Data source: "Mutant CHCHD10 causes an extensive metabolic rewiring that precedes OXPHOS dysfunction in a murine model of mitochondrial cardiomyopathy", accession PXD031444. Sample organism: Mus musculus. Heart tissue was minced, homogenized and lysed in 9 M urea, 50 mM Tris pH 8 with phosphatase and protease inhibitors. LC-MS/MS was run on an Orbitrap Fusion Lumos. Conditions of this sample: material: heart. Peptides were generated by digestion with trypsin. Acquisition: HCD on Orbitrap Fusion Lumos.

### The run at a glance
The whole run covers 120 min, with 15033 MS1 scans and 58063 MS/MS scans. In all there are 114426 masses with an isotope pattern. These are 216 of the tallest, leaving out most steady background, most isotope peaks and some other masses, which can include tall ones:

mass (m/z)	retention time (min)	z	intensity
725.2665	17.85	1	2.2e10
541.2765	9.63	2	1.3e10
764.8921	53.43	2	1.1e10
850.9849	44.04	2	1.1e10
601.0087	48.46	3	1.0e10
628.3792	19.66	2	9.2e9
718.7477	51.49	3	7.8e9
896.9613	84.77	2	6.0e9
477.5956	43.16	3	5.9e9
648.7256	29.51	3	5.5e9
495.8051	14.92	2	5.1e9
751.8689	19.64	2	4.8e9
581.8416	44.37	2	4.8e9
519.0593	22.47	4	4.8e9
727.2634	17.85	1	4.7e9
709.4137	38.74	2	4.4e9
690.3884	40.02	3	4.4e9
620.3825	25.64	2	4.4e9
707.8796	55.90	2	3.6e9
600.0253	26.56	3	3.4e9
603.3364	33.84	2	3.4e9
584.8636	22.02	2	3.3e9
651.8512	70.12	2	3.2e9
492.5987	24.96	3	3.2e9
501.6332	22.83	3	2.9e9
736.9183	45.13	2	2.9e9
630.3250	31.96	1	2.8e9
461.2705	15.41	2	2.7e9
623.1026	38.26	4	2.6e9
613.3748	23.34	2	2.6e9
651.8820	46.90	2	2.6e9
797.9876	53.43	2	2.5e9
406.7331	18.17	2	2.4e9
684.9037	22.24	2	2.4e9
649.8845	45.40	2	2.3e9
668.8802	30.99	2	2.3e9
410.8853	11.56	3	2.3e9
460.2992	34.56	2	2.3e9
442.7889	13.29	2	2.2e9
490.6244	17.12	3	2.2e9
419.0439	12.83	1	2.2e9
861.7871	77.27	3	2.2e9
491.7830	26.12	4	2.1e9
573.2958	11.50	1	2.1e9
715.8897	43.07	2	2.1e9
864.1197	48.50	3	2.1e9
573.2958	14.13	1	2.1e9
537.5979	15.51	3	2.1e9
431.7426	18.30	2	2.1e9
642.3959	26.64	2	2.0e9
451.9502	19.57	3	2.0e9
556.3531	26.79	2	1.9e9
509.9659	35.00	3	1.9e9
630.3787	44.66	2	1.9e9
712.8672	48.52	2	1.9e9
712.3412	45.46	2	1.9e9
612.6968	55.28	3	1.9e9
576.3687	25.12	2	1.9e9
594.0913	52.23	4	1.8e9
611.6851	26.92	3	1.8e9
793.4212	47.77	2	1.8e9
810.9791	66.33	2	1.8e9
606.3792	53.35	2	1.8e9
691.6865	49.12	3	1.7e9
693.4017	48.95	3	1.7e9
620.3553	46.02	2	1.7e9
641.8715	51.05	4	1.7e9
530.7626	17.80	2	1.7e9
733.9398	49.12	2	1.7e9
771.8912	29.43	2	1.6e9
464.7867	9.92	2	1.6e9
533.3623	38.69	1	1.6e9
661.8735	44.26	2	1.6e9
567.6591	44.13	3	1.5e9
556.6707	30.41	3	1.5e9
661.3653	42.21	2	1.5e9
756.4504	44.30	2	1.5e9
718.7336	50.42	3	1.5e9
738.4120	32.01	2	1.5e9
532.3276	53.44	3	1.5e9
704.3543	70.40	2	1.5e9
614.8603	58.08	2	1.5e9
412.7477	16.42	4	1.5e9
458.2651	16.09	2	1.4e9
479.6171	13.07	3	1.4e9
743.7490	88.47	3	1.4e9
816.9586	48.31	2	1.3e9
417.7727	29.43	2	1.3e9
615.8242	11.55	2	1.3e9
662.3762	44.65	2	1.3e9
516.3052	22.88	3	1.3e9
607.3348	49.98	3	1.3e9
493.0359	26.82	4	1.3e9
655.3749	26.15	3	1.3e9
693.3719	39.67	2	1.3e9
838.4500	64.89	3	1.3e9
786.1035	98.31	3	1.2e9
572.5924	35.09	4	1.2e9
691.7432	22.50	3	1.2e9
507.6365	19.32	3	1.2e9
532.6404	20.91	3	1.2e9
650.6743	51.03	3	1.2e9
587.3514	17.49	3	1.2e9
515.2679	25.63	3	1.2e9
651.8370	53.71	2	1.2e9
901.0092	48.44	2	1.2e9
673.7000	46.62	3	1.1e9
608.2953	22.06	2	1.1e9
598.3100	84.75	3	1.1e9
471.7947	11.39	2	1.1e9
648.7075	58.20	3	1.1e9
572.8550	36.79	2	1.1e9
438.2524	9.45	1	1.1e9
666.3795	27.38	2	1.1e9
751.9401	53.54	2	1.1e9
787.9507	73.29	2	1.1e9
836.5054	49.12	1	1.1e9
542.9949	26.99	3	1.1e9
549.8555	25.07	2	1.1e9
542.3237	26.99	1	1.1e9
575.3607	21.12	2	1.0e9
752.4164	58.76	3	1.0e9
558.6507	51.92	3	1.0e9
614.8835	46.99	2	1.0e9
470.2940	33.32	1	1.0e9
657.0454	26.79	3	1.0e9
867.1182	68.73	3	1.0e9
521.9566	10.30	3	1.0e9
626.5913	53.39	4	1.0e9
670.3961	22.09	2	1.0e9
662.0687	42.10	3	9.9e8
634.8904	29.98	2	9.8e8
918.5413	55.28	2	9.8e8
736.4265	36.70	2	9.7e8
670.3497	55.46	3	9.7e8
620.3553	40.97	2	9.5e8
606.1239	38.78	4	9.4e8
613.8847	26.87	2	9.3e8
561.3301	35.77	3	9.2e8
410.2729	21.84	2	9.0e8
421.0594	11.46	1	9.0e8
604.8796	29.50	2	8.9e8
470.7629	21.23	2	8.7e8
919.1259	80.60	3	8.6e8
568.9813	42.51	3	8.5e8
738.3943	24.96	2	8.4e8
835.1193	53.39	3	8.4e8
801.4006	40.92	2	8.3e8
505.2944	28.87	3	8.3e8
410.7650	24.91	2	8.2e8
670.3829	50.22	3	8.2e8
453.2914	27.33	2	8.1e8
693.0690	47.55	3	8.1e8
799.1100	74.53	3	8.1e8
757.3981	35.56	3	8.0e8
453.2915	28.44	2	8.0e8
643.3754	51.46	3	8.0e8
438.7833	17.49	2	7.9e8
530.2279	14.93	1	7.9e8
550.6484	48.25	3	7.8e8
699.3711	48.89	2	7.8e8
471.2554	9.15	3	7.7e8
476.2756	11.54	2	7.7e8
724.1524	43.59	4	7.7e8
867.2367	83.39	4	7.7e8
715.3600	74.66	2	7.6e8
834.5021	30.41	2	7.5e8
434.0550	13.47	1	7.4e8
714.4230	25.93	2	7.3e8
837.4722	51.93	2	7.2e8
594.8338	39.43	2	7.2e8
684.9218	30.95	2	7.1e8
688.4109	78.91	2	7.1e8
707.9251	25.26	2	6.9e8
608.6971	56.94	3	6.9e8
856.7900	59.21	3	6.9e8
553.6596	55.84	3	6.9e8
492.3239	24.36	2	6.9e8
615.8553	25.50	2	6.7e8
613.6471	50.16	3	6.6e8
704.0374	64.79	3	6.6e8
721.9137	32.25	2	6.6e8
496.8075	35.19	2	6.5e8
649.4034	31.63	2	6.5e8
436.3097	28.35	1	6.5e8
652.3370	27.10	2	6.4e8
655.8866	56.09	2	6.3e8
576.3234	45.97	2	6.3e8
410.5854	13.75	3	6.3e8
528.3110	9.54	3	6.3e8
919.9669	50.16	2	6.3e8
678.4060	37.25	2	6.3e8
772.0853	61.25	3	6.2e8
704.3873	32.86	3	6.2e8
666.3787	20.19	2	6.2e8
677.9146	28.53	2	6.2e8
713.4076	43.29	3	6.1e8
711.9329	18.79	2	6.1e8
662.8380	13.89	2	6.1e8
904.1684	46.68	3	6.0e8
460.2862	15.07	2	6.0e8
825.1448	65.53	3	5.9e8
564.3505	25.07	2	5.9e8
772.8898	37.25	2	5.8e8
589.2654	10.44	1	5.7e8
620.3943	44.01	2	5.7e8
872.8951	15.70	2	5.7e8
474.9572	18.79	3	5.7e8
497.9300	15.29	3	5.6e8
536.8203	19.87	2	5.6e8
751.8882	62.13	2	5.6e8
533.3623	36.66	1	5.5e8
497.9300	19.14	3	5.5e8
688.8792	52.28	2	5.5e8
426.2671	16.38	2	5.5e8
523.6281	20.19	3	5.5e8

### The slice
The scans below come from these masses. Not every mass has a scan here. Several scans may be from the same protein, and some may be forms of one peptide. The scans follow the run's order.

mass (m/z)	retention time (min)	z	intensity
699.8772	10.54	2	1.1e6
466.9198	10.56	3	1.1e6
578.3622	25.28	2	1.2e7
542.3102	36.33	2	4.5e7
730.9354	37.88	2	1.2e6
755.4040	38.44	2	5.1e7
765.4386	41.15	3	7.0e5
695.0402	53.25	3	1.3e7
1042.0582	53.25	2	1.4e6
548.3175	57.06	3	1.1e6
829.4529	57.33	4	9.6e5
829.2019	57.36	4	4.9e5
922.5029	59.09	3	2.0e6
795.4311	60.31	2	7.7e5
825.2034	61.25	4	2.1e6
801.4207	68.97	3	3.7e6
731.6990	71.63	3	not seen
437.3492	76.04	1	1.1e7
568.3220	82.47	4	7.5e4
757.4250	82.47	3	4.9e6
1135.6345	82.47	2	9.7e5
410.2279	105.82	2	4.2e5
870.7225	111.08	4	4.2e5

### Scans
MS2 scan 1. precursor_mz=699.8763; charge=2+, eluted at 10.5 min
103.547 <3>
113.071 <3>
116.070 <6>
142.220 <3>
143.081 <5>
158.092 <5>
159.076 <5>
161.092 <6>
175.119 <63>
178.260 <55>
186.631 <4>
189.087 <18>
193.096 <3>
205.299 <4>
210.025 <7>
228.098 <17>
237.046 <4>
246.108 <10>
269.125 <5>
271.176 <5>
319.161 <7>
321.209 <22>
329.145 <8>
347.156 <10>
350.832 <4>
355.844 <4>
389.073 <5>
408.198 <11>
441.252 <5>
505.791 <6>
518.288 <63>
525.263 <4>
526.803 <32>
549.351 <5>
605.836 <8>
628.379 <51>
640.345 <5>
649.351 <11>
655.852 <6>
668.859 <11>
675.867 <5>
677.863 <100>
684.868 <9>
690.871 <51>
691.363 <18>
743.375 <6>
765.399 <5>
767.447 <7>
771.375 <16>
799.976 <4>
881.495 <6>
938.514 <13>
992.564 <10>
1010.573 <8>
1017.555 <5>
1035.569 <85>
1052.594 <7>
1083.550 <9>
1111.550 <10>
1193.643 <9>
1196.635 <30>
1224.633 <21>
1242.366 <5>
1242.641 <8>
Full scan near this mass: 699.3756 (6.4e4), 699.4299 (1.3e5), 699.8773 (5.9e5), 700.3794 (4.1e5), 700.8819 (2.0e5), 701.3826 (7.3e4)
Fragment annotation: y1-17 (158.09), int(GT) (159.08), a2 (161.09), y1 (175.12), b2 (189.09), b3-18 (228.10), b3 (246.11), int(PGN) (269.13), y2-17 (271.18), a4 (319.16), b4-18 (329.15), b4 (347.16), y8-17^2 (441.25), y10-17^2 (518.29), y10^2 (526.80), y12^2 (605.84), y6 (628.38), y13-18^2 (640.35), y13^2 (649.35), prec-18^2 (690.87), prec-17^2 (691.36), a8 (743.38), y7-17 (767.45), b8 (771.38), y8-17 (881.50), y9-17 (938.51), y10-17 (1035.57), y10 (1052.59), a12 (1083.55), b12 (1111.55), y12-17 (1193.64), a13 (1196.64), b13 (1224.63)
Best hit: TSGTPGNRPGSVIR (0.99)
From: C-Jun-amino-terminal kinase-interacting protein 4 (Spag9, Q58A65)

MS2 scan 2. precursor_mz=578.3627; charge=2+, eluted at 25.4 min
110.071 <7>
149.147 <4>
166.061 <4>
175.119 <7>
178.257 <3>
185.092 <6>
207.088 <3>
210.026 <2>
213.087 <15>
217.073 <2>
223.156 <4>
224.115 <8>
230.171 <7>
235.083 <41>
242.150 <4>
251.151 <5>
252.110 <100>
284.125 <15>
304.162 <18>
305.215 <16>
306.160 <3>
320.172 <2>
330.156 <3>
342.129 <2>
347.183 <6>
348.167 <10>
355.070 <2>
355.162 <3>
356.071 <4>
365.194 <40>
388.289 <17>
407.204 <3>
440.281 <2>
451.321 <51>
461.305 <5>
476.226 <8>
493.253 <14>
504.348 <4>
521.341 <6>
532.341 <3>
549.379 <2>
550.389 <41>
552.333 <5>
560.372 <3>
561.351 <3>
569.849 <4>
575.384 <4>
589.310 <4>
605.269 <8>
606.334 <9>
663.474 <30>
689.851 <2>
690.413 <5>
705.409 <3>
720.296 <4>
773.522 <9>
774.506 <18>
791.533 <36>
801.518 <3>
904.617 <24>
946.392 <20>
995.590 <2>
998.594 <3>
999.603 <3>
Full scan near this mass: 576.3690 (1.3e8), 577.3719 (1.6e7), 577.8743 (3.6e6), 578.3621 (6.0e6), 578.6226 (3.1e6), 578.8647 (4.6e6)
Fragment annotation: immonium H (110.07), int(HI-28) (223.16), a2 (224.12), b2-17 (235.08), int(IQ) (242.15), int(HI) (251.15), b2 (252.11), cleaved tag (305.22), b3-18 (347.18), b3-17 (348.17), b3 (365.19), y1 (451.32), b4-17 (476.23), b4 (493.25), y6^2 (521.34), y2 (550.39), prec-17^2 (569.85), b5-17 (589.31), b5 (606.33), y3 (663.47), b6 (705.41), y4-18 (773.52), y4-17 (774.51), y4 (791.53), y5 (904.62)
Best hit: NHIQLVK[+304.2071] (0.99)
From: Diablo IAP-binding mitochondrial protein (Diablo, Q9JIQ3)

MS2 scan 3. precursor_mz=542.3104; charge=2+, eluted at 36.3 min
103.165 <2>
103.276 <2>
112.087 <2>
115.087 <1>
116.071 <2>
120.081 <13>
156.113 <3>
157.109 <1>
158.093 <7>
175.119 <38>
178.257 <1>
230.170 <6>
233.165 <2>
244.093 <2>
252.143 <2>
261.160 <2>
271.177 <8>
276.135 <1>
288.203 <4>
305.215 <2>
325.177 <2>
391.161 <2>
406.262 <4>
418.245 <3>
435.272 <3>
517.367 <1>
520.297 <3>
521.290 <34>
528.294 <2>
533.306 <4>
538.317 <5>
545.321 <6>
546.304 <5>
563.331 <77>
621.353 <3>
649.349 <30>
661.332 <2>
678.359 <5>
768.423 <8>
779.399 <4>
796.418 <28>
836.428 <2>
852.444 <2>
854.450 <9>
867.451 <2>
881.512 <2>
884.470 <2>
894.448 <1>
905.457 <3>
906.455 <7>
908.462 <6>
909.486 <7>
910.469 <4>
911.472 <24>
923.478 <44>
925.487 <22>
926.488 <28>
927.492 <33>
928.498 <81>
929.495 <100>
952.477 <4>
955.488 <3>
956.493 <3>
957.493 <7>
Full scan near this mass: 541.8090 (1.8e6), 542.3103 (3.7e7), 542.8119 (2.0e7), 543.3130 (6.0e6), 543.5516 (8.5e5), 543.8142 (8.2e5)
Fragment annotation: immonium R-17 (112.09), immonium F (120.08), y1-18 (157.11), y1-17 (158.09), y1 (175.12), y2-17 (271.18), int(FAG) (276.14), y2 (288.20), cleaved tag (305.22), int(DFAG) (391.16), b1 (406.26), b2 (521.29), prec-18^2 (533.31), y5-17 (546.30), y5 (563.33), y6-17 (661.33), y6 (678.36), a5 (768.42), b5 (796.42)
Best hit: [+304.2071]-TDFAGLR (0.75) or anything else (0.25)
From: Slit homolog 2 protein (Slit2, B7ZNW9), if the peptide is right

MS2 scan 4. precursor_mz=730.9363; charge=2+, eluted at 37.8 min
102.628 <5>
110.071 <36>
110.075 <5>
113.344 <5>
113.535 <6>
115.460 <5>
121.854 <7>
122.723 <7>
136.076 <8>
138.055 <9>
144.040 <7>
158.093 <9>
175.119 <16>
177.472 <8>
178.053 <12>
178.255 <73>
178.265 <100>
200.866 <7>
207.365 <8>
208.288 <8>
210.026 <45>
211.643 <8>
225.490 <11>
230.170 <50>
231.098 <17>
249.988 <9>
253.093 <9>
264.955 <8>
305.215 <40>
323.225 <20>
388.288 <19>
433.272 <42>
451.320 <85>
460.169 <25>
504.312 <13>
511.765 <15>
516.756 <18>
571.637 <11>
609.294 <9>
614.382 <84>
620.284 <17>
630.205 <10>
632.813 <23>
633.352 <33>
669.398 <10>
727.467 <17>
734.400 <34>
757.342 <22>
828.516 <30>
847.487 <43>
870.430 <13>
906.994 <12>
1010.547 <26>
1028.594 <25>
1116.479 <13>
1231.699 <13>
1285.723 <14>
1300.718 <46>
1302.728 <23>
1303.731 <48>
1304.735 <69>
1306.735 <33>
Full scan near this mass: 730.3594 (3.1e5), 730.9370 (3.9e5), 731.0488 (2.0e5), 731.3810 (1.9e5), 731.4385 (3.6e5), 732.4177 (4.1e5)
Fragment annotation: immonium Y (136.08), cleaved tag (305.22), b1 (433.27), y1 (451.32), b2 (504.31), y2 (614.38), b3 (633.35), y3 (727.47), b4 (734.40), y4 (828.52), b5 (847.49), b6 (1010.55), y6 (1028.59)
Best hit: [+304.2071]-QAETLYK[+304.2071] (0.99)
From: Kinesin light chain 1 (Klc1, O88447)

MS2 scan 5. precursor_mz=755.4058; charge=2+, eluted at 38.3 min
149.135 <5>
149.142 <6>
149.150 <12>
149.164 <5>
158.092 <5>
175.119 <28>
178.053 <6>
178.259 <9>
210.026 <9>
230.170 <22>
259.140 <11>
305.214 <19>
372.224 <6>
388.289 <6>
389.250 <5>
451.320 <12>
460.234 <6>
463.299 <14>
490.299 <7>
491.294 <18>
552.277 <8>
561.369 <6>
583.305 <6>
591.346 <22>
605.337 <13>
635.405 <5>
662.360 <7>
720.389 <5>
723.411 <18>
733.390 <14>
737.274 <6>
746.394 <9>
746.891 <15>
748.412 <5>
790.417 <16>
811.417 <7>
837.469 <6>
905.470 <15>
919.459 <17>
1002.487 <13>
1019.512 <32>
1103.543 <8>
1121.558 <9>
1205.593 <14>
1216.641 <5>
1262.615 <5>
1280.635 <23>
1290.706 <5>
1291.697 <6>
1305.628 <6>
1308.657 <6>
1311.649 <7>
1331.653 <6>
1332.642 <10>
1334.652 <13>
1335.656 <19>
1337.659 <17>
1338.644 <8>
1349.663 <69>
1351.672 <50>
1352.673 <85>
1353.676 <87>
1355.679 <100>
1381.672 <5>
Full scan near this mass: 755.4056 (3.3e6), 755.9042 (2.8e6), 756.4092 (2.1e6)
Fragment annotation: y1-17 (158.09), y1 (175.12), y2-17 (259.14), cleaved tag (305.21), y3-17 (372.22), y3 (389.25), a1 (463.30), y4 (490.30), b1 (491.29), y5 (591.35), b2 (605.34), b3 (662.36), y6 (720.39), prec-18^2 (746.39), prec-17^2 (746.89), b4 (790.42), y8 (905.47), b5 (919.46), y9 (1019.51), b7-18 (1103.54), b7 (1121.56)
Best hit: [+304.2071]-WNGQETTLTR (0.99)
From: Fatty acid-binding protein, heart (Fabp3, P11404)

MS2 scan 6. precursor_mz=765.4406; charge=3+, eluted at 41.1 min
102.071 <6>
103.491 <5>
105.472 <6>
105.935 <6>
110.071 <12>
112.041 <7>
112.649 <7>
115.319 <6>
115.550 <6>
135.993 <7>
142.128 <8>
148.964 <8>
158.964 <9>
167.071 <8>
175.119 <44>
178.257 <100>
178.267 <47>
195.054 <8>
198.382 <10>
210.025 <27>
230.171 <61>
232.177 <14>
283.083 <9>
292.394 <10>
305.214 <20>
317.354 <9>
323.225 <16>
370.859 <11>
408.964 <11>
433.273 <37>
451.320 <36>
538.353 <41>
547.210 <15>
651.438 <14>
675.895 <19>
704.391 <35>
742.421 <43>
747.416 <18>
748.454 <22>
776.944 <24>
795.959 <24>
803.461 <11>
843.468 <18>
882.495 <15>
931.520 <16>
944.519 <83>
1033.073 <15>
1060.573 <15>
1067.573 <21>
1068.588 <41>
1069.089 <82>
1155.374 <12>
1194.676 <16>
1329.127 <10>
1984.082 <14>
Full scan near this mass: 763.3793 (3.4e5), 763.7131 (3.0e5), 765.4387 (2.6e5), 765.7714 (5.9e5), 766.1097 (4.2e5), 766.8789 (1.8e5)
Fragment annotation: y1 (175.12), cleaved tag (305.21), b1 (433.27), b7^2 (675.90), b4 (704.39), y7 (742.42), int(VK[+304.2071]DT) (748.45), b9^2 (776.94), y12^2 (795.96), b5 (803.46), y8 (843.47), b11^2 (882.50), y15^2 (931.52), y9 (944.52)
Best hit: [+304.2071]-QGVDVK[+304.2071]DTTPNVASVR (0.99)
From: Platelet glycoprotein Ib alpha chain (Gp1ba, O35930)

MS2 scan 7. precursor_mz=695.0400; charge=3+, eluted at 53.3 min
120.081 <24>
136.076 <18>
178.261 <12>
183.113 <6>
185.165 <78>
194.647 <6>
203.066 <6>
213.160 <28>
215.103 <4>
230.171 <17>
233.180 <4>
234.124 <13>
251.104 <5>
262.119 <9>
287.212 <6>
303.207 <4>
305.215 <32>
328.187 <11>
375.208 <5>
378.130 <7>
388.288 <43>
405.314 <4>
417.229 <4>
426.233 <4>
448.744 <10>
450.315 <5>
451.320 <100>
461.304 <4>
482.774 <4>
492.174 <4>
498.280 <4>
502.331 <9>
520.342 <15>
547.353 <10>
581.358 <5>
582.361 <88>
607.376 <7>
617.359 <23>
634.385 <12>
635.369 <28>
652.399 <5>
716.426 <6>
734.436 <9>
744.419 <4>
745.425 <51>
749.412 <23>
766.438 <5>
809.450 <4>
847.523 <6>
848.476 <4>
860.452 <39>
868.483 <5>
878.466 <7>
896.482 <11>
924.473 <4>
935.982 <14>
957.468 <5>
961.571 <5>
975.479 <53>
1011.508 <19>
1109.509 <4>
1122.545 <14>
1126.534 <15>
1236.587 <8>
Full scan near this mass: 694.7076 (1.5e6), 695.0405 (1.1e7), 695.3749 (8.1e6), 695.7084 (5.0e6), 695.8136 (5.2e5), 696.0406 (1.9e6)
Fragment annotation: immonium F (120.08), immonium Y (136.08), a2 (185.17), int(DS) (203.07), b2 (213.16), int(VD) (215.10), int(NF-28) (234.12), int(NF) (262.12), cleaved tag (305.22), b3 (328.19), int(FDD) (378.13), y1 (451.32), int(NFDD) (492.17), int(SK[+304.2071]-18) (502.33), int(SK[+304.2071]) (520.34), int(K[+304.2071]N) (547.35), y2 (582.36), int(DSK[+304.2071]-18) (617.36), int(SK[+304.2071]N) (634.39), int(DSK[+304.2071]) (635.37), int(VDSK[+304.2071]) (734.44), y3 (745.43), int(DSK[+304.2071]N) (749.41), int(K[+304.2071]NFD) (809.45), b5 (847.52), y4 (860.45), y9^2 (878.47), y10^2 (935.98), y5-18 (957.47), b6 (961.57), y5 (975.48), y6 (1122.55), y7 (1236.59)
Best hit: LVDSK[+304.2071]NFDDYMK[+304.2071] (0.99)
From: Fatty acid-binding protein, heart (Fabp3, P11404)

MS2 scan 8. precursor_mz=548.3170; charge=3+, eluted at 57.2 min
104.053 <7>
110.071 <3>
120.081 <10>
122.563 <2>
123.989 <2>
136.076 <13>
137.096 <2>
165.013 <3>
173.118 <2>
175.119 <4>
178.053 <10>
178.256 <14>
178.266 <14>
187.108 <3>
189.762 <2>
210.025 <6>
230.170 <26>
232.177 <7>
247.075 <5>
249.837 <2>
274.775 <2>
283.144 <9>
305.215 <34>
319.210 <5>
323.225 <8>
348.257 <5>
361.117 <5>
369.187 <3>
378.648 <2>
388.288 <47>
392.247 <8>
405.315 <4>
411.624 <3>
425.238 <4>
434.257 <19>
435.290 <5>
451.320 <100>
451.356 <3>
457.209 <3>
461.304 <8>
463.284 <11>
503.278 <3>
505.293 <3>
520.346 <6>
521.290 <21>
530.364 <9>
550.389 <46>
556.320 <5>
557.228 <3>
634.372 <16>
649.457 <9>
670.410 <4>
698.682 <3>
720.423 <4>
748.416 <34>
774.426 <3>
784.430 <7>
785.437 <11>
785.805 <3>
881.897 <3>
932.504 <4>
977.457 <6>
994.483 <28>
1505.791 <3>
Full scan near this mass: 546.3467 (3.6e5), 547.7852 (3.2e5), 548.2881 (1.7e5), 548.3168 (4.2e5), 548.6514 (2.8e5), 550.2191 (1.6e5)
Fragment annotation: immonium M (104.05), int(MD) (247.08), cleaved tag (305.22), int(NMD) (361.12), b1 (434.26), y1 (451.32), b2-18 (503.28), y6^2 (505.29), b2 (521.29), y2 (550.39), b3 (634.37), y3 (649.46), a4 (720.42), b4 (748.42), b6-17 (977.46), b6 (994.48)
Best hit: [+304.2071]-ESLNMDVVK[+304.2071] (0.99)
From: Kinesin light chain 1 (Klc1, O88447)

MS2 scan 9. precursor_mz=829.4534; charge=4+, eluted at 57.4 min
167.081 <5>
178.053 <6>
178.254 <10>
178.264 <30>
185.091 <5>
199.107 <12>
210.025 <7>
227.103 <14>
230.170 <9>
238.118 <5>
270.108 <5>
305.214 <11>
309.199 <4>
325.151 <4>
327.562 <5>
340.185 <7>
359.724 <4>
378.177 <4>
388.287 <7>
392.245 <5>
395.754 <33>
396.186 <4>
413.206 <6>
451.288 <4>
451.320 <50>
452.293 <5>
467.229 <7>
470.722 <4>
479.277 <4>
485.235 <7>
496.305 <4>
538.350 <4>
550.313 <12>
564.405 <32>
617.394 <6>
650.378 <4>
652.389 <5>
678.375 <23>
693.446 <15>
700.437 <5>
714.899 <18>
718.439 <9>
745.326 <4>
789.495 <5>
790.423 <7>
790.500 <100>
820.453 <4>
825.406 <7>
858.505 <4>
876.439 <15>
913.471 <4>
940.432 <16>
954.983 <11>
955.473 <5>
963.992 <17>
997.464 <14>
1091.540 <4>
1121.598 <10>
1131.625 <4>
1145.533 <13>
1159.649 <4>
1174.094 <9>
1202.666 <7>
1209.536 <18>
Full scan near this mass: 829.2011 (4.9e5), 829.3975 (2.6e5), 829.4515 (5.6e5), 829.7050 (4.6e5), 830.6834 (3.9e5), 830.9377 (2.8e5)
Fragment annotation: int(PS-18) (167.08), int(PS) (185.09), int(TP) (199.11), int(PE) (227.10), int(DGP) (270.11), cleaved tag (305.21), int(LPE) (340.19), b1 (392.25), y4^2 (395.75), a2 (451.29), y1 (451.32), y5^2 (452.29), b2 (479.28), int(PSASAA) (485.24), b3 (550.31), y2 (564.41), int(PSK[+304.2071]) (617.39), a4 (650.38), b4 (678.38), y3 (693.45), int(PSK[+304.2071]T) (718.44), y4 (790.50), b5 (825.41), b6-64 (876.44), b12^2 (913.47), b6 (940.43), b13-18^2 (954.98), b13-17^2 (955.47), b13^2 (963.99), b7 (997.46), b16^2 (1091.54), b9-64 (1145.53), b9 (1209.54)
Best hit: [+304.2071]-SSAQM[+15.9949]DGPDPSK[+304.2071]TPSASAALPELK[+304.2071] at M+1 (0.99)
From: Nicotinamide/nicotinic acid mononucleotide adenylyltransferase 3 (Nmnat3, Q99JR6)

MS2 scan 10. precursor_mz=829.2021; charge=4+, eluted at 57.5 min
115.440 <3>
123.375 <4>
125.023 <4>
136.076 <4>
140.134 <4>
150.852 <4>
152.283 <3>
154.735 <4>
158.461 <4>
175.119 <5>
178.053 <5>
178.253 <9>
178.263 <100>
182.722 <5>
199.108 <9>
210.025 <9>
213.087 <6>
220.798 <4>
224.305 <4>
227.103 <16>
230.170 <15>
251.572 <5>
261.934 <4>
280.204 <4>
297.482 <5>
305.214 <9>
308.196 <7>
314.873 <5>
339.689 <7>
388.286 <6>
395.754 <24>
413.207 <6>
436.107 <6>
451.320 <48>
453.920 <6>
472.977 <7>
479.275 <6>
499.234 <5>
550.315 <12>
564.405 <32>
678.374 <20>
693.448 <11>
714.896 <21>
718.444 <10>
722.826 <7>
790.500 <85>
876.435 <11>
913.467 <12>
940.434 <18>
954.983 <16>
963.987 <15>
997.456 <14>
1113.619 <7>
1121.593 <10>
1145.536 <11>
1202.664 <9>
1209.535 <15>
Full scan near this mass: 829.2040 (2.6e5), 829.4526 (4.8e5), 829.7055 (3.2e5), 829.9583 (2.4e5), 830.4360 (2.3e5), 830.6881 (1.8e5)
Fragment annotation: int(TP) (199.11), int(PD) (213.09), int(PE) (227.10), cleaved tag (305.21), y4^2 (395.75), y1 (451.32), b2 (479.28), b3 (550.32), y2 (564.41), b4 (678.37), y3 (693.45), int(PSK[+304.2071]T) (718.44), y4 (790.50), b6-64 (876.44), b12^2 (913.47), b6 (940.43), b13-18^2 (954.98), b13^2 (963.99), b7 (997.46), b9-64 (1145.54), b9 (1209.54)
Best hit: [+304.2071]-SSAQM[+15.9949]DGPDPSK[+304.2071]TPSASAALPELK[+304.2071] (0.99)
From: Nicotinamide/nicotinic acid mononucleotide adenylyltransferase 3 (Nmnat3, Q99JR6)

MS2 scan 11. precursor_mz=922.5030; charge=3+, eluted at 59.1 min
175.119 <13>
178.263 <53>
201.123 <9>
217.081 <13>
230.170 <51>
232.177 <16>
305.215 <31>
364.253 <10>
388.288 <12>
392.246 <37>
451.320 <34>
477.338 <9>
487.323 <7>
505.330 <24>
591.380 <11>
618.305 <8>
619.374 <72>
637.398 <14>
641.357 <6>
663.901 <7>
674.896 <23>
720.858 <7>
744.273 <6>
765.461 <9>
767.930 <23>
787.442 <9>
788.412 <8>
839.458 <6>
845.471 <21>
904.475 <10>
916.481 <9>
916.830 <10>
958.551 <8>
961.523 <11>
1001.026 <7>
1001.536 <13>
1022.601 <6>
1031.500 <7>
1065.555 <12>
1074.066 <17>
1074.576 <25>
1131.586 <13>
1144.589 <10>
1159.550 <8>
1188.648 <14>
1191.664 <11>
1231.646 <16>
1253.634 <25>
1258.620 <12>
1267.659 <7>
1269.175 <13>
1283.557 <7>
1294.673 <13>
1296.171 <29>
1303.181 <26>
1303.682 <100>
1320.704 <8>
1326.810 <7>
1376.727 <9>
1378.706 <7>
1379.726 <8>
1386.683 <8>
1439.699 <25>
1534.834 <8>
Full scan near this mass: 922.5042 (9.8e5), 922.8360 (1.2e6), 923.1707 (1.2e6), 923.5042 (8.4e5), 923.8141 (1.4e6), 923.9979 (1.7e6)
Fragment annotation: no assignments
Best hit: not identified

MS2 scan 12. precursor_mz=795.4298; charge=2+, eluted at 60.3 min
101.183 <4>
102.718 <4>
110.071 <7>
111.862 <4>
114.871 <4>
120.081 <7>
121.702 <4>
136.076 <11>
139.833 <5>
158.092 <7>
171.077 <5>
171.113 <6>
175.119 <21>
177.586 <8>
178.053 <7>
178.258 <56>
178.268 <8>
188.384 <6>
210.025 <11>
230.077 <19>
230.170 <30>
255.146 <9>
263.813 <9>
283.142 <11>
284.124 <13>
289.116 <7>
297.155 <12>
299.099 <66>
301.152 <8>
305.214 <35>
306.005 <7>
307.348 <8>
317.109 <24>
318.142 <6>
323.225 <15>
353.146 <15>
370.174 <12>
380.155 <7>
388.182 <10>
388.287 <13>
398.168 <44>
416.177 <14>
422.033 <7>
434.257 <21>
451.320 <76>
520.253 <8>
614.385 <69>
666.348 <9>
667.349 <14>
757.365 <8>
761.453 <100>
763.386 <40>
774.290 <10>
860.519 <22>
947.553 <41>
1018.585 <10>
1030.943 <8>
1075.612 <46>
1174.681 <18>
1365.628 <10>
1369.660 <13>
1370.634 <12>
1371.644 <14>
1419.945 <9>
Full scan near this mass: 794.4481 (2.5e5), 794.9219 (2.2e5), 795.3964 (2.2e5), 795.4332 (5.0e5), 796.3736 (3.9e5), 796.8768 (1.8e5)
Fragment annotation: immonium F (120.08), immonium Y (136.08), b3 (230.08), a4 (289.12), b4-18 (299.10), int(GGSV) (301.15), cleaved tag (305.21), b4 (317.11), a5 (388.18), b5-18 (398.17), b5 (416.18), y1 (451.32), y2 (614.39), y3 (761.45), y4 (860.52), y5 (947.55), y6 (1018.59), y7 (1075.61), y8 (1174.68)
Best hit: DGGSVVGASVFYK[+304.2071] (0.99)
From: C-Jun-amino-terminal kinase-interacting protein 4 (Spag9, Q58A65)

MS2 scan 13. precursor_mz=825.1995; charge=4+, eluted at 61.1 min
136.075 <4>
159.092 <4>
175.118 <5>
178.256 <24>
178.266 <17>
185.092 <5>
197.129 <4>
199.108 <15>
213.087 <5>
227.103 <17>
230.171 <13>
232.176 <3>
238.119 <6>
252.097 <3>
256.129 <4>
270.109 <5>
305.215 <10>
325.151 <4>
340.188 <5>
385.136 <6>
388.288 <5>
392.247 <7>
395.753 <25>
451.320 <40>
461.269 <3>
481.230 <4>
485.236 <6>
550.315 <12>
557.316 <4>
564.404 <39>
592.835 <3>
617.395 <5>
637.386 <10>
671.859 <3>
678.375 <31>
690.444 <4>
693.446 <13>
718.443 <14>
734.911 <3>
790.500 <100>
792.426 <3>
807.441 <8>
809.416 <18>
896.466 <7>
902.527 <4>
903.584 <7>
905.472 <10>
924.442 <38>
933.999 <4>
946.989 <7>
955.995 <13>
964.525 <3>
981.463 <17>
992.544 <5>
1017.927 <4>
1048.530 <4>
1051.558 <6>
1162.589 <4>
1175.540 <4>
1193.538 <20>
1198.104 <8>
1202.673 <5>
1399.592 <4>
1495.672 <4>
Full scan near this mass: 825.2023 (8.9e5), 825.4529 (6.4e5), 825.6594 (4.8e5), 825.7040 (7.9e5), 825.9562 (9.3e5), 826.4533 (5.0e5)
Against scan 10, this peptide measures about 16.01 Da lighter. Recurring here: that scan's b3, b4, y1, y2, y3, y4 and y4^2. Moved by the same mass, divided by the ion's charge: scan 10's b6 to 924.44, b7 to 981.46, b9 to 1193.54, b12^2 to 905.47, b13^2 to 956.00.
Fragment annotation: int(PS) (185.09), int(TP) (199.11), int(PD) (213.09), int(PE) (227.10), int(PSA-18) (238.12), int(PSA) (256.13), int(DGP) (270.11), cleaved tag (305.22), int(LPE) (340.19), int(DGPD) (385.14), b1 (392.25), y4^2 (395.75), y1 (451.32), b2-18 (461.27), int(PSASAA) (485.24), b3 (550.32), y2 (564.40), int(PSK[+304.2071]) (617.40), b4 (678.38), y3 (693.45), int(PSK[+304.2071]T) (718.44), y4 (790.50), b5 (809.42), b12-18^2 (896.47), int(PSK[+304.2071]TPS) (902.53), y5 (903.58), b12^2 (905.47), b6 (924.44), b13-18^2 (946.99), b13^2 (956.00), b7 (981.46), b18^2 (1162.59), b9-18 (1175.54), b9 (1193.54), b19^2 (1198.10)
Best hit: [+304.2071]-SSAQMDGPDPSK[+304.2071]TPSASAALPELK[+304.2071] (0.99)
From: Nicotinamide/nicotinic acid mononucleotide adenylyltransferase 3 (Nmnat3, Q99JR6)

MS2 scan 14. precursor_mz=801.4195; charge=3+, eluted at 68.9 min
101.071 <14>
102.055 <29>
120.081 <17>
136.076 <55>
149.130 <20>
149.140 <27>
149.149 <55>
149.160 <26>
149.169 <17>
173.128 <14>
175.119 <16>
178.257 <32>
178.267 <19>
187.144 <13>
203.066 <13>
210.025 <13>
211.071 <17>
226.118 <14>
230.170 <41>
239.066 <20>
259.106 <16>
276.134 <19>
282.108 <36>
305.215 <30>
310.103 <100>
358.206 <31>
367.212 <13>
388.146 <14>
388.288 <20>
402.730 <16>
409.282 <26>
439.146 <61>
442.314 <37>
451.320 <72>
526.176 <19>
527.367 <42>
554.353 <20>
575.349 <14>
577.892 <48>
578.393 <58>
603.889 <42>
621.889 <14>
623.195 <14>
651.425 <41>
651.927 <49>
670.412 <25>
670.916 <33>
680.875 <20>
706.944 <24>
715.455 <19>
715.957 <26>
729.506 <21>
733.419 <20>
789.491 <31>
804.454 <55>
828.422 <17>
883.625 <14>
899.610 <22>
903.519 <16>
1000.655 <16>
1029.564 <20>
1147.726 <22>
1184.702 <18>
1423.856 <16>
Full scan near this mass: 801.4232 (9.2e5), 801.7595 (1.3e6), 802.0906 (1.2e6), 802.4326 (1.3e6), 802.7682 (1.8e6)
Fragment annotation: no assignments
Best hit: not identified

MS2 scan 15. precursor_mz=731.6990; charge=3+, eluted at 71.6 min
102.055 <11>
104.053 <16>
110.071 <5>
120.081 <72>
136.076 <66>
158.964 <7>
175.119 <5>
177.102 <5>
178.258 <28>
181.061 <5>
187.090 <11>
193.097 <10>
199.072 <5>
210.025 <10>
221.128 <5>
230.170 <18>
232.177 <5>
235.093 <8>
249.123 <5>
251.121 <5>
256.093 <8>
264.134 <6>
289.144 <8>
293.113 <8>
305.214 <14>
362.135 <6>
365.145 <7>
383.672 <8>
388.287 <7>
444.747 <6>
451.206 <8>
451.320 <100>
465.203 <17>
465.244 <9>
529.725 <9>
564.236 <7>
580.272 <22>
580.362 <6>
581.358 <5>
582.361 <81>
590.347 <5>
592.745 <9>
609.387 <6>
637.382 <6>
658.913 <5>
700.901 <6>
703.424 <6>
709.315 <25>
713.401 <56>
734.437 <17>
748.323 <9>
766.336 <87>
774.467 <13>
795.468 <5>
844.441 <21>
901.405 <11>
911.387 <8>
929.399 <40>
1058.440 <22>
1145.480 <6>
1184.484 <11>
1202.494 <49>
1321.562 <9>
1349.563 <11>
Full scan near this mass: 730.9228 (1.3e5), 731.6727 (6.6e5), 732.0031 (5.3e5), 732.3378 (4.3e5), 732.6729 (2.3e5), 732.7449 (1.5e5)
Fragment annotation: immonium E (102.06), immonium M (104.05), cleaved tag (305.21), y1 (451.32), y2 (580.36), b3 (590.35), y3 (637.38), b4 (703.42), y4 (734.44), b5 (774.47)
Best hit: [+304.2071]-GLDIAM[+15.9949]MDMC[+57.0215]PGEK[+304.2071] at M+1 (0.45) or [+304.2071]-GLDIAMM[+15.9949]DMC[+57.0215]PGEK[+304.2071] at M+1 (0.30) or [+304.2071]-GLDIAMMDM[+15.9949]C[+57.0215]PGEK[+304.2071] at M+1 (0.20)
The peaks do not settle the modification site.
From: Peptidyl-prolyl cis-trans isomerase FKBP7 (Fkbp7, O54998)

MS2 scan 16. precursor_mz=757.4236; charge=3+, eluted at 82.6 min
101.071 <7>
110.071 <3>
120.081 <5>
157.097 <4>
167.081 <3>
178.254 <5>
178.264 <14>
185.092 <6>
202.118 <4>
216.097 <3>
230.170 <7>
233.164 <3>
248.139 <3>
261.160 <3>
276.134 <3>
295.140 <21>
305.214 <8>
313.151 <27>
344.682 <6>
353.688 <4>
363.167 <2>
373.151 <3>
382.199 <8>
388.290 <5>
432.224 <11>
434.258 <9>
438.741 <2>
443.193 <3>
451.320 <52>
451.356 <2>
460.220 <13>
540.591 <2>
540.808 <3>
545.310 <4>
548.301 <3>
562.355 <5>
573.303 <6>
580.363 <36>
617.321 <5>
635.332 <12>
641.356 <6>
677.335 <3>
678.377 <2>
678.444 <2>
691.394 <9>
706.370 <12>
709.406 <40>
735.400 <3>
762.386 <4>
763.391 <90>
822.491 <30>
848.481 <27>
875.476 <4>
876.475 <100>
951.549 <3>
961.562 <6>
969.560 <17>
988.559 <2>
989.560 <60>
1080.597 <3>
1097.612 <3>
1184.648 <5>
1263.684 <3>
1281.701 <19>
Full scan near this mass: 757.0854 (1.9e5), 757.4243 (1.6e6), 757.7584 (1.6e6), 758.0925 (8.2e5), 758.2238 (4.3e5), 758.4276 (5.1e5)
Fragment annotation: immonium Q (101.07), immonium F (120.08), int(PS-28) (157.10), int(PS-18) (167.08), int(PS) (185.09), int(SQ) (216.10), int(FL-28) (233.16), int(QF-28) (248.14), int(FL) (261.16), int(QF) (276.13), int(PSQ-18) (295.14), cleaved tag (305.21), int(PSQ) (313.15), int(SQF) (363.17), b1 (434.26), y1 (451.32), int(PSQF) (460.22), b3 (548.30), y2-18 (562.36), int(PSQFL) (573.30), y2 (580.36), b4-18 (617.32), b4 (635.33), y8^2 (641.36), a5 (678.38), y3-18 (691.39), b5 (706.37), y3 (709.41), a6 (735.40), b6 (763.39), y4 (822.49), a7 (848.48), b7 (876.48), y5-18 (951.55), a8 (961.56), y5 (969.56), b8 (989.56), y6-17 (1080.60), y6 (1097.61), y7 (1184.65), y8-18 (1263.68), y8 (1281.70)
Best hit: [+304.2071]-EGGSAGLIPSQFLEEK[+304.2071] (0.99)
From: Protein PALS2 (Pals2, Q9JLB0)

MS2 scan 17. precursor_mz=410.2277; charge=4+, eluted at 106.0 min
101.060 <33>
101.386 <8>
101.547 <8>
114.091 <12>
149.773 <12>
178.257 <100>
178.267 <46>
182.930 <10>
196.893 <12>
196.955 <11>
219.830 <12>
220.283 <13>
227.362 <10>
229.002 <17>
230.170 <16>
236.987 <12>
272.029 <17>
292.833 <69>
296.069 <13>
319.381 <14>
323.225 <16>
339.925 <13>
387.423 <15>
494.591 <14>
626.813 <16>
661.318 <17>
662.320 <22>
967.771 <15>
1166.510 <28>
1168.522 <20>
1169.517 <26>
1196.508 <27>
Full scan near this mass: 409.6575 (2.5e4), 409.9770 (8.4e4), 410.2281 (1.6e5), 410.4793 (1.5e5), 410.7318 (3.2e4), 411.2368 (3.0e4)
Fragment annotation: no assignments
Best hit: unidentified

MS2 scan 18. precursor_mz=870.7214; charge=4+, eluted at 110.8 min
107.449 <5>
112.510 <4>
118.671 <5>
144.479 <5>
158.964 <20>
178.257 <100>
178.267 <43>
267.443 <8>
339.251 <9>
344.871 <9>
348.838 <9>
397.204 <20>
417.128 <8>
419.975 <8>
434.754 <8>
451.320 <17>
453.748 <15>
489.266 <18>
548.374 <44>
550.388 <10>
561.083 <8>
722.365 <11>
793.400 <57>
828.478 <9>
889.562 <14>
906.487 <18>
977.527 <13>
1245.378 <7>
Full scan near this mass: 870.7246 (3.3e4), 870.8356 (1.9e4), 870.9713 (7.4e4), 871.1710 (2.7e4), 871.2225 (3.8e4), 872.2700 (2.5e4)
Fragment annotation: y1 (451.32), y2 (548.37), b5 (722.37), b6 (793.40), b7 (906.49), b8 (977.53)
Best hit: [+304.2071]-SGTDGAIALTGVDEAYPLEEFQHLLPK[+304.2071] (0.60) or anything else (0.40)
From: Xaa-Pro aminopeptidase 3 (Xpnpep3, B7ZMP1), if the peptide is right

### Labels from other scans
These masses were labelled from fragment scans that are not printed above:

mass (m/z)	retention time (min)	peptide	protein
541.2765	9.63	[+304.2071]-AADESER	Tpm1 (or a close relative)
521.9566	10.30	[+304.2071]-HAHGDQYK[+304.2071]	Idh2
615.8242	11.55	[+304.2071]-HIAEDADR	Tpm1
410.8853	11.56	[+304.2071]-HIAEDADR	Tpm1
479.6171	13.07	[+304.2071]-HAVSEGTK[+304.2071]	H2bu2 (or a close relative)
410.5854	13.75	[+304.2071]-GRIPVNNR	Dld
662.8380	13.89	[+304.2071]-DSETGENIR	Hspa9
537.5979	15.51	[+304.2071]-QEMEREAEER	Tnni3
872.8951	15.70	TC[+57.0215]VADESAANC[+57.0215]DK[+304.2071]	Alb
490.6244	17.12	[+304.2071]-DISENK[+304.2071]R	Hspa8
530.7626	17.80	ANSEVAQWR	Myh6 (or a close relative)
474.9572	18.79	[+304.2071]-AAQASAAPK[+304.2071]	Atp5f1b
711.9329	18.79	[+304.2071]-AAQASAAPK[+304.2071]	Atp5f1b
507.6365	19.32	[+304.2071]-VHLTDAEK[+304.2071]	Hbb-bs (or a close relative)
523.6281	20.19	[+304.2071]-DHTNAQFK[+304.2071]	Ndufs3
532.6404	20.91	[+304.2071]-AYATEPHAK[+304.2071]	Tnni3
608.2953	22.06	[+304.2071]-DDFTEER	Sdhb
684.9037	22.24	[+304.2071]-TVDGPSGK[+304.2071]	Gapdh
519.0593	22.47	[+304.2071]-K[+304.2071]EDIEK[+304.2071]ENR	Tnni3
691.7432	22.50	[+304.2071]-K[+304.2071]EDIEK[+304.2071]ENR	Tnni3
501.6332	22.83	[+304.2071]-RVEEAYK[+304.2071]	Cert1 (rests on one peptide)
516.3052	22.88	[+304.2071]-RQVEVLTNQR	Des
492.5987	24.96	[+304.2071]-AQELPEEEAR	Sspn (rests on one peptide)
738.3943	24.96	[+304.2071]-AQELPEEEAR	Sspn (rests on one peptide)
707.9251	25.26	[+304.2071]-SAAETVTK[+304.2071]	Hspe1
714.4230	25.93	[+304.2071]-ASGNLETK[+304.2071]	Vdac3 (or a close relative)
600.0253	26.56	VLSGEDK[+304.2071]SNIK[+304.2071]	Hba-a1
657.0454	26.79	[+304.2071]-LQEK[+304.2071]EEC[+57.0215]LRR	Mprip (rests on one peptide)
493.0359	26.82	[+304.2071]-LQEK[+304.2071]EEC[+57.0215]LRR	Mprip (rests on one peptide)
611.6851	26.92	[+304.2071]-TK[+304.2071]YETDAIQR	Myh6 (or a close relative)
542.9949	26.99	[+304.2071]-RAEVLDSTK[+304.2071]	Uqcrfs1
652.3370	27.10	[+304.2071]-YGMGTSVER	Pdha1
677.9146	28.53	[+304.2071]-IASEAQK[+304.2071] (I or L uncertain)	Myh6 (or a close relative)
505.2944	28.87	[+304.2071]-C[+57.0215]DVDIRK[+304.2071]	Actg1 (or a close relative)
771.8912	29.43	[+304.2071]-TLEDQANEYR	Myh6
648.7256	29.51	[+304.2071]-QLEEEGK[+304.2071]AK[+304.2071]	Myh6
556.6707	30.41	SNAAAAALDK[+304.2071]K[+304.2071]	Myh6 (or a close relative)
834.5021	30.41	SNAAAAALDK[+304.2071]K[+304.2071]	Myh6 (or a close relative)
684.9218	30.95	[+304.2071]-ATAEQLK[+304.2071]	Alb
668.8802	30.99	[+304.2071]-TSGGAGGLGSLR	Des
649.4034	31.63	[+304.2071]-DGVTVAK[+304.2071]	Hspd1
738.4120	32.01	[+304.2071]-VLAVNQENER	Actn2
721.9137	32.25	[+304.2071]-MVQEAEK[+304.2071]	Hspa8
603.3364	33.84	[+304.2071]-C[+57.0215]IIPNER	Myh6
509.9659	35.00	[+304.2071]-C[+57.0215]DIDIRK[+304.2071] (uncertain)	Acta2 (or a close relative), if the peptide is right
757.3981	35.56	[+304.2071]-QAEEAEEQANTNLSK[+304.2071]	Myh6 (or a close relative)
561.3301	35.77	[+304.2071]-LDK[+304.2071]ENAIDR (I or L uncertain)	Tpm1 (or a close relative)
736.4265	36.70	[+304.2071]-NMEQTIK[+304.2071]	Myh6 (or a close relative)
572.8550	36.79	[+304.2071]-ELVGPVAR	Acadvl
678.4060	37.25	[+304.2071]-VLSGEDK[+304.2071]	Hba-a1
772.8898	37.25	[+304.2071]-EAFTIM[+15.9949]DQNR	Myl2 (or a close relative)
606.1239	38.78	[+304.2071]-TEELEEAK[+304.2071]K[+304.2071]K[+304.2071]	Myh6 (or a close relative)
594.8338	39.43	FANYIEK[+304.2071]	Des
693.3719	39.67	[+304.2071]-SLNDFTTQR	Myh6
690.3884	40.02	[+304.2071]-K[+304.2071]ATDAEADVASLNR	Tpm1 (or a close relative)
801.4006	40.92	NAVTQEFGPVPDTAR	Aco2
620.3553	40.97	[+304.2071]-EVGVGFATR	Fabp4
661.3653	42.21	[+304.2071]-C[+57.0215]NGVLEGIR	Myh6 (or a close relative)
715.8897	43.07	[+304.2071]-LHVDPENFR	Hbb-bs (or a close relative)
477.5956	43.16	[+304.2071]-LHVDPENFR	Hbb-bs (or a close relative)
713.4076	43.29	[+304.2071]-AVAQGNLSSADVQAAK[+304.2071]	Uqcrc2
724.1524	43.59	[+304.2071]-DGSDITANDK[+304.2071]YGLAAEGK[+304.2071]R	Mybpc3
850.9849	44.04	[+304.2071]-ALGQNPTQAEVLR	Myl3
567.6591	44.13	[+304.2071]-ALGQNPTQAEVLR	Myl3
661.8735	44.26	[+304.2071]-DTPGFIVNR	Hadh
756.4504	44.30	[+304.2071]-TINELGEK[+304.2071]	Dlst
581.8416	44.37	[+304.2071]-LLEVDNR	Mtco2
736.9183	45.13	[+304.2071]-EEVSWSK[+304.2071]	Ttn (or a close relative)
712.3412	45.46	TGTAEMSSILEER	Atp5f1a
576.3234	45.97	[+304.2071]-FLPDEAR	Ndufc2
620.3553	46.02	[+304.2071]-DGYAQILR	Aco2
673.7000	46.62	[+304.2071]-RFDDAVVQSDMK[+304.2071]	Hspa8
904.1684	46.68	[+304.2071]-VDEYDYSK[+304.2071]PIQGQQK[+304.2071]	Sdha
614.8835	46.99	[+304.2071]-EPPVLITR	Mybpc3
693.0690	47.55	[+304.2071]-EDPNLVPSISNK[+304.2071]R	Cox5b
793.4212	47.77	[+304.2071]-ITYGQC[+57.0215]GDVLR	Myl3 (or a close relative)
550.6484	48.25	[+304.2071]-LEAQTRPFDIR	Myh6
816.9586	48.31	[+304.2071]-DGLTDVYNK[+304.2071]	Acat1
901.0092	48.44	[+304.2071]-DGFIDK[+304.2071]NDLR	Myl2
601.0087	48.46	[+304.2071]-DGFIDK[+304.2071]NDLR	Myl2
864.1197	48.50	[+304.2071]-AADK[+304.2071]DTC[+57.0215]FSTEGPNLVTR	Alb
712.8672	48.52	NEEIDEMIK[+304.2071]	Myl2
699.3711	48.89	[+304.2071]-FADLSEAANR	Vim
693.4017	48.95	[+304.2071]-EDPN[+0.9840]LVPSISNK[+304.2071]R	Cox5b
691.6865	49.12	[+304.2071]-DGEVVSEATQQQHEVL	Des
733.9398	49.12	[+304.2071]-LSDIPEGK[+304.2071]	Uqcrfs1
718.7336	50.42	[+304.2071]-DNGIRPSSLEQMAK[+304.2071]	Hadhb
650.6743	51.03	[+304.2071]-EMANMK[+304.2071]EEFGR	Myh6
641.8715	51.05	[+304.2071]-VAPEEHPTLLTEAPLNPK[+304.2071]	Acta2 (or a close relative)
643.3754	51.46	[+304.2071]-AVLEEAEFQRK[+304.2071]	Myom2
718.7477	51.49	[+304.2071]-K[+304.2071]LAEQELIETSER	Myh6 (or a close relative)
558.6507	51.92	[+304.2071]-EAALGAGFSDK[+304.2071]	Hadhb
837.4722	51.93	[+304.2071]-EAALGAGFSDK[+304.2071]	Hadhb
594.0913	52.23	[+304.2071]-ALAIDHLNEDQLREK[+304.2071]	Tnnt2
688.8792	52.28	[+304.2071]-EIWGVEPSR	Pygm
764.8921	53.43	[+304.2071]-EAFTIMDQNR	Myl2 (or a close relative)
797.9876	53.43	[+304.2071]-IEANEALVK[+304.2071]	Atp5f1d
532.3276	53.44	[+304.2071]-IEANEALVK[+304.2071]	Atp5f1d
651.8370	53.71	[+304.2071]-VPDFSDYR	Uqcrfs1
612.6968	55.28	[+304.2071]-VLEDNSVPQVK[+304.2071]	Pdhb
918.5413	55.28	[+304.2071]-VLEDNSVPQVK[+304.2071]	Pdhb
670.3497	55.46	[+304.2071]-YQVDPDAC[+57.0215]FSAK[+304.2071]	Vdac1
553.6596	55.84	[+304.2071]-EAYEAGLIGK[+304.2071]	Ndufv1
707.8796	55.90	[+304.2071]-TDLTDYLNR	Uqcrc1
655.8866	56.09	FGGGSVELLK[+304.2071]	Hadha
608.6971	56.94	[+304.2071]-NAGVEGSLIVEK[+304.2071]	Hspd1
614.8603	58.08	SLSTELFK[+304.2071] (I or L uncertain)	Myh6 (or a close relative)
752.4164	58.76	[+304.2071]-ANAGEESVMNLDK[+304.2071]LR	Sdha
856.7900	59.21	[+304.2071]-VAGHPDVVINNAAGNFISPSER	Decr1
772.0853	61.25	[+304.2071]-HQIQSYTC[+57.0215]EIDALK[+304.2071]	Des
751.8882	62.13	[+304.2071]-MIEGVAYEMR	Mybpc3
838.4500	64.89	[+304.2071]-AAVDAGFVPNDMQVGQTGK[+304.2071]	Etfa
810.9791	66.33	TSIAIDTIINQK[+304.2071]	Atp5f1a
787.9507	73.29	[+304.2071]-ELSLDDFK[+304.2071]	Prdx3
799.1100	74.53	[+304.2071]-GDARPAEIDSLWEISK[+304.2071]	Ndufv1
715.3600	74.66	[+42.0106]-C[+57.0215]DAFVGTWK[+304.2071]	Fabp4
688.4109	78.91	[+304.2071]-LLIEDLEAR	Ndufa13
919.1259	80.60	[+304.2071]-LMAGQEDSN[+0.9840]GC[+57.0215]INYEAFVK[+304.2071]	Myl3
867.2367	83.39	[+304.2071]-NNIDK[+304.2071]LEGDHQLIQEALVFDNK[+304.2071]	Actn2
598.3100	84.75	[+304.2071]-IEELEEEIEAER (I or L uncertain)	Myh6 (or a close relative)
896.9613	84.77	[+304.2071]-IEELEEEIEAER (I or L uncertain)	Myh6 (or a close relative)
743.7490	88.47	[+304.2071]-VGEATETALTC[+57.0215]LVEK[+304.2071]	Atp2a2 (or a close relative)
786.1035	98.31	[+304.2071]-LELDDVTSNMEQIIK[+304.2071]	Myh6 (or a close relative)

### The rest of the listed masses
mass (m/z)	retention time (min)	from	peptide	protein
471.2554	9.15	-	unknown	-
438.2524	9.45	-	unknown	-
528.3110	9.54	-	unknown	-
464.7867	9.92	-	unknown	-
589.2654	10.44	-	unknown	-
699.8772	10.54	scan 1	TSGTPGNRPGSVIR	Spag9
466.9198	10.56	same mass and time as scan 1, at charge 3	TSGTPGNRPGSVIR	Spag9
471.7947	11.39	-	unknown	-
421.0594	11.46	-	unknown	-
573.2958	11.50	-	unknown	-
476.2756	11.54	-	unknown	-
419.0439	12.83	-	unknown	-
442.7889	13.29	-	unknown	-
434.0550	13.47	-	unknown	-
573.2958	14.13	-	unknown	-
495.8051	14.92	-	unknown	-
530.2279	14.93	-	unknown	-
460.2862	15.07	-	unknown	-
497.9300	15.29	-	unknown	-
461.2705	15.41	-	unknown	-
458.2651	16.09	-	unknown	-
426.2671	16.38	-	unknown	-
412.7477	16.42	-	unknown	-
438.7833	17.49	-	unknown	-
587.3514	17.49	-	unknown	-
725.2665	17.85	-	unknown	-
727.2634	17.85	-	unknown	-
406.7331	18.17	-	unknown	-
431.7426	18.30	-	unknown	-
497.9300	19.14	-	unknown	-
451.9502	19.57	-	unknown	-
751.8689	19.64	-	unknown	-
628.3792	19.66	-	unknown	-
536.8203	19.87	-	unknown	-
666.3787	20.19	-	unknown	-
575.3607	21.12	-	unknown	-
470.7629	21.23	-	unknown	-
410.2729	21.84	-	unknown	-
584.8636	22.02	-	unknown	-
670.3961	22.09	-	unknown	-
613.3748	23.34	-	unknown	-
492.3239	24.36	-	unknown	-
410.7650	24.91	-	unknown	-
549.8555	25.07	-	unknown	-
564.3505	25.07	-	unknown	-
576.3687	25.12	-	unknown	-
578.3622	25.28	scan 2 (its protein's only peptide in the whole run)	NHIQLVK[+304.2071]	Diablo (rests on one peptide)
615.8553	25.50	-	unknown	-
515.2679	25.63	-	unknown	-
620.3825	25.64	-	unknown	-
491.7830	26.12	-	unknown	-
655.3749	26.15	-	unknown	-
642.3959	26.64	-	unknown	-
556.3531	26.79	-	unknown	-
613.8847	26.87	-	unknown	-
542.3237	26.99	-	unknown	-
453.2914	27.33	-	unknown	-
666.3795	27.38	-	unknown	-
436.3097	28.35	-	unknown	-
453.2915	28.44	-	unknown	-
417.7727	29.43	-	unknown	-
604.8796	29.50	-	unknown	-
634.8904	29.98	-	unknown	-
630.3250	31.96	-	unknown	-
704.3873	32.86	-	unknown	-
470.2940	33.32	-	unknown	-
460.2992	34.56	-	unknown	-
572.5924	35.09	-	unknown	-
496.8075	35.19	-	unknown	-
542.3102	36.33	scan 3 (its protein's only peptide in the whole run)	[+304.2071]-TDFAGLR (uncertain)	Slit2, if the peptide is right (rests on one peptide)
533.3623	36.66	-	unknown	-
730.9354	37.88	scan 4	[+304.2071]-QAETLYK[+304.2071]	Klc1
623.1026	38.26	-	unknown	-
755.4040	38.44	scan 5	[+304.2071]-WNGQETTLTR	Fabp3
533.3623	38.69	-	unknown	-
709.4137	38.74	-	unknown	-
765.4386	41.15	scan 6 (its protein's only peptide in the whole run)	[+304.2071]-QGVDVK[+304.2071]DTTPNVASVR	Gp1ba (rests on one peptide)
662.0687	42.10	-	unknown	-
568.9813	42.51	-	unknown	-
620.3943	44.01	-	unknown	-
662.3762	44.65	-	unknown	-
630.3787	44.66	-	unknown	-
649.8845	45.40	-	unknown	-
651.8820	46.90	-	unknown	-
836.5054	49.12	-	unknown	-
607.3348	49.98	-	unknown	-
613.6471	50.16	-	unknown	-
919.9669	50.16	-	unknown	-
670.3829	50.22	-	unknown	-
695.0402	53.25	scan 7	LVDSK[+304.2071]NFDDYMK[+304.2071]	Fabp3
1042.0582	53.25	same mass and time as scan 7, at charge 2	LVDSK[+304.2071]NFDDYMK[+304.2071]	Fabp3
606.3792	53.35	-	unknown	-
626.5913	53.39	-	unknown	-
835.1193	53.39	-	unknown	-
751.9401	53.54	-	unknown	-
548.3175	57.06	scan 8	[+304.2071]-ESLNMDVVK[+304.2071]	Klc1
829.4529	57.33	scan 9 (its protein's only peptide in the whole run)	[+304.2071]-SSAQM[+15.9949]DGPDPSK[+304.2071]TPSASAALPELK[+304.2071] at M+1	Nmnat3 (rests on one peptide)
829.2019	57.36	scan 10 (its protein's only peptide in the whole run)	[+304.2071]-SSAQM[+15.9949]DGPDPSK[+304.2071]TPSASAALPELK[+304.2071]	Nmnat3 (rests on one peptide)
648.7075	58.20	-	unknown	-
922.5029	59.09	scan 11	unknown	-
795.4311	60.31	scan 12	DGGSVVGASVFYK[+304.2071]	Spag9
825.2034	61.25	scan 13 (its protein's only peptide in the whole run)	[+304.2071]-SSAQMDGPDPSK[+304.2071]TPSASAALPELK[+304.2071]	Nmnat3 (rests on one peptide)
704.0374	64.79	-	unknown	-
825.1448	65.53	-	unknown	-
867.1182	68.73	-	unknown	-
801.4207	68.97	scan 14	unknown	-
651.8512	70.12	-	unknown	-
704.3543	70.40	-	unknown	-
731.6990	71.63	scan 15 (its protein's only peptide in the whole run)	[+304.2071]-GLDIAM[+15.9949]MDMC[+57.0215]PGEK[+304.2071] at M+1 (site uncertain)	Fkbp7 (rests on one peptide)
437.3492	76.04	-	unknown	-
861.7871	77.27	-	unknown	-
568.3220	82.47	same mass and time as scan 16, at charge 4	[+304.2071]-EGGSAGLIPSQFLEEK[+304.2071]	Pals2
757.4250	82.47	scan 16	[+304.2071]-EGGSAGLIPSQFLEEK[+304.2071]	Pals2
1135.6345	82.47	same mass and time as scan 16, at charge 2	[+304.2071]-EGGSAGLIPSQFLEEK[+304.2071]	Pals2
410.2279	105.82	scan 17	unknown	-
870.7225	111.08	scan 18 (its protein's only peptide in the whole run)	[+304.2071]-SGTDGAIALTGVDEAYPLEEFQHLLPK[+304.2071] (uncertain)	Xpnpep3, if the peptide is right (rests on one peptide)

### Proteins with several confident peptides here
- Scans 1 and 12: 2 peptides of C-Jun-amino-terminal kinase-interacting protein 4 (Spag9, Q58A65). These scans cover residues 702-714 and 1178-1191 of its 1321 residues.
- Scans 4 and 8: 2 peptides of Kinesin light chain 1 (Klc1, O88447). These scans cover residues 398-404 and 522-530 of its 541 residues.
- Scans 5 and 7: 2 peptides of Fatty acid-binding protein, heart (Fabp3, P11404). These scans cover residues 11-22 and 98-107 of its 133 residues.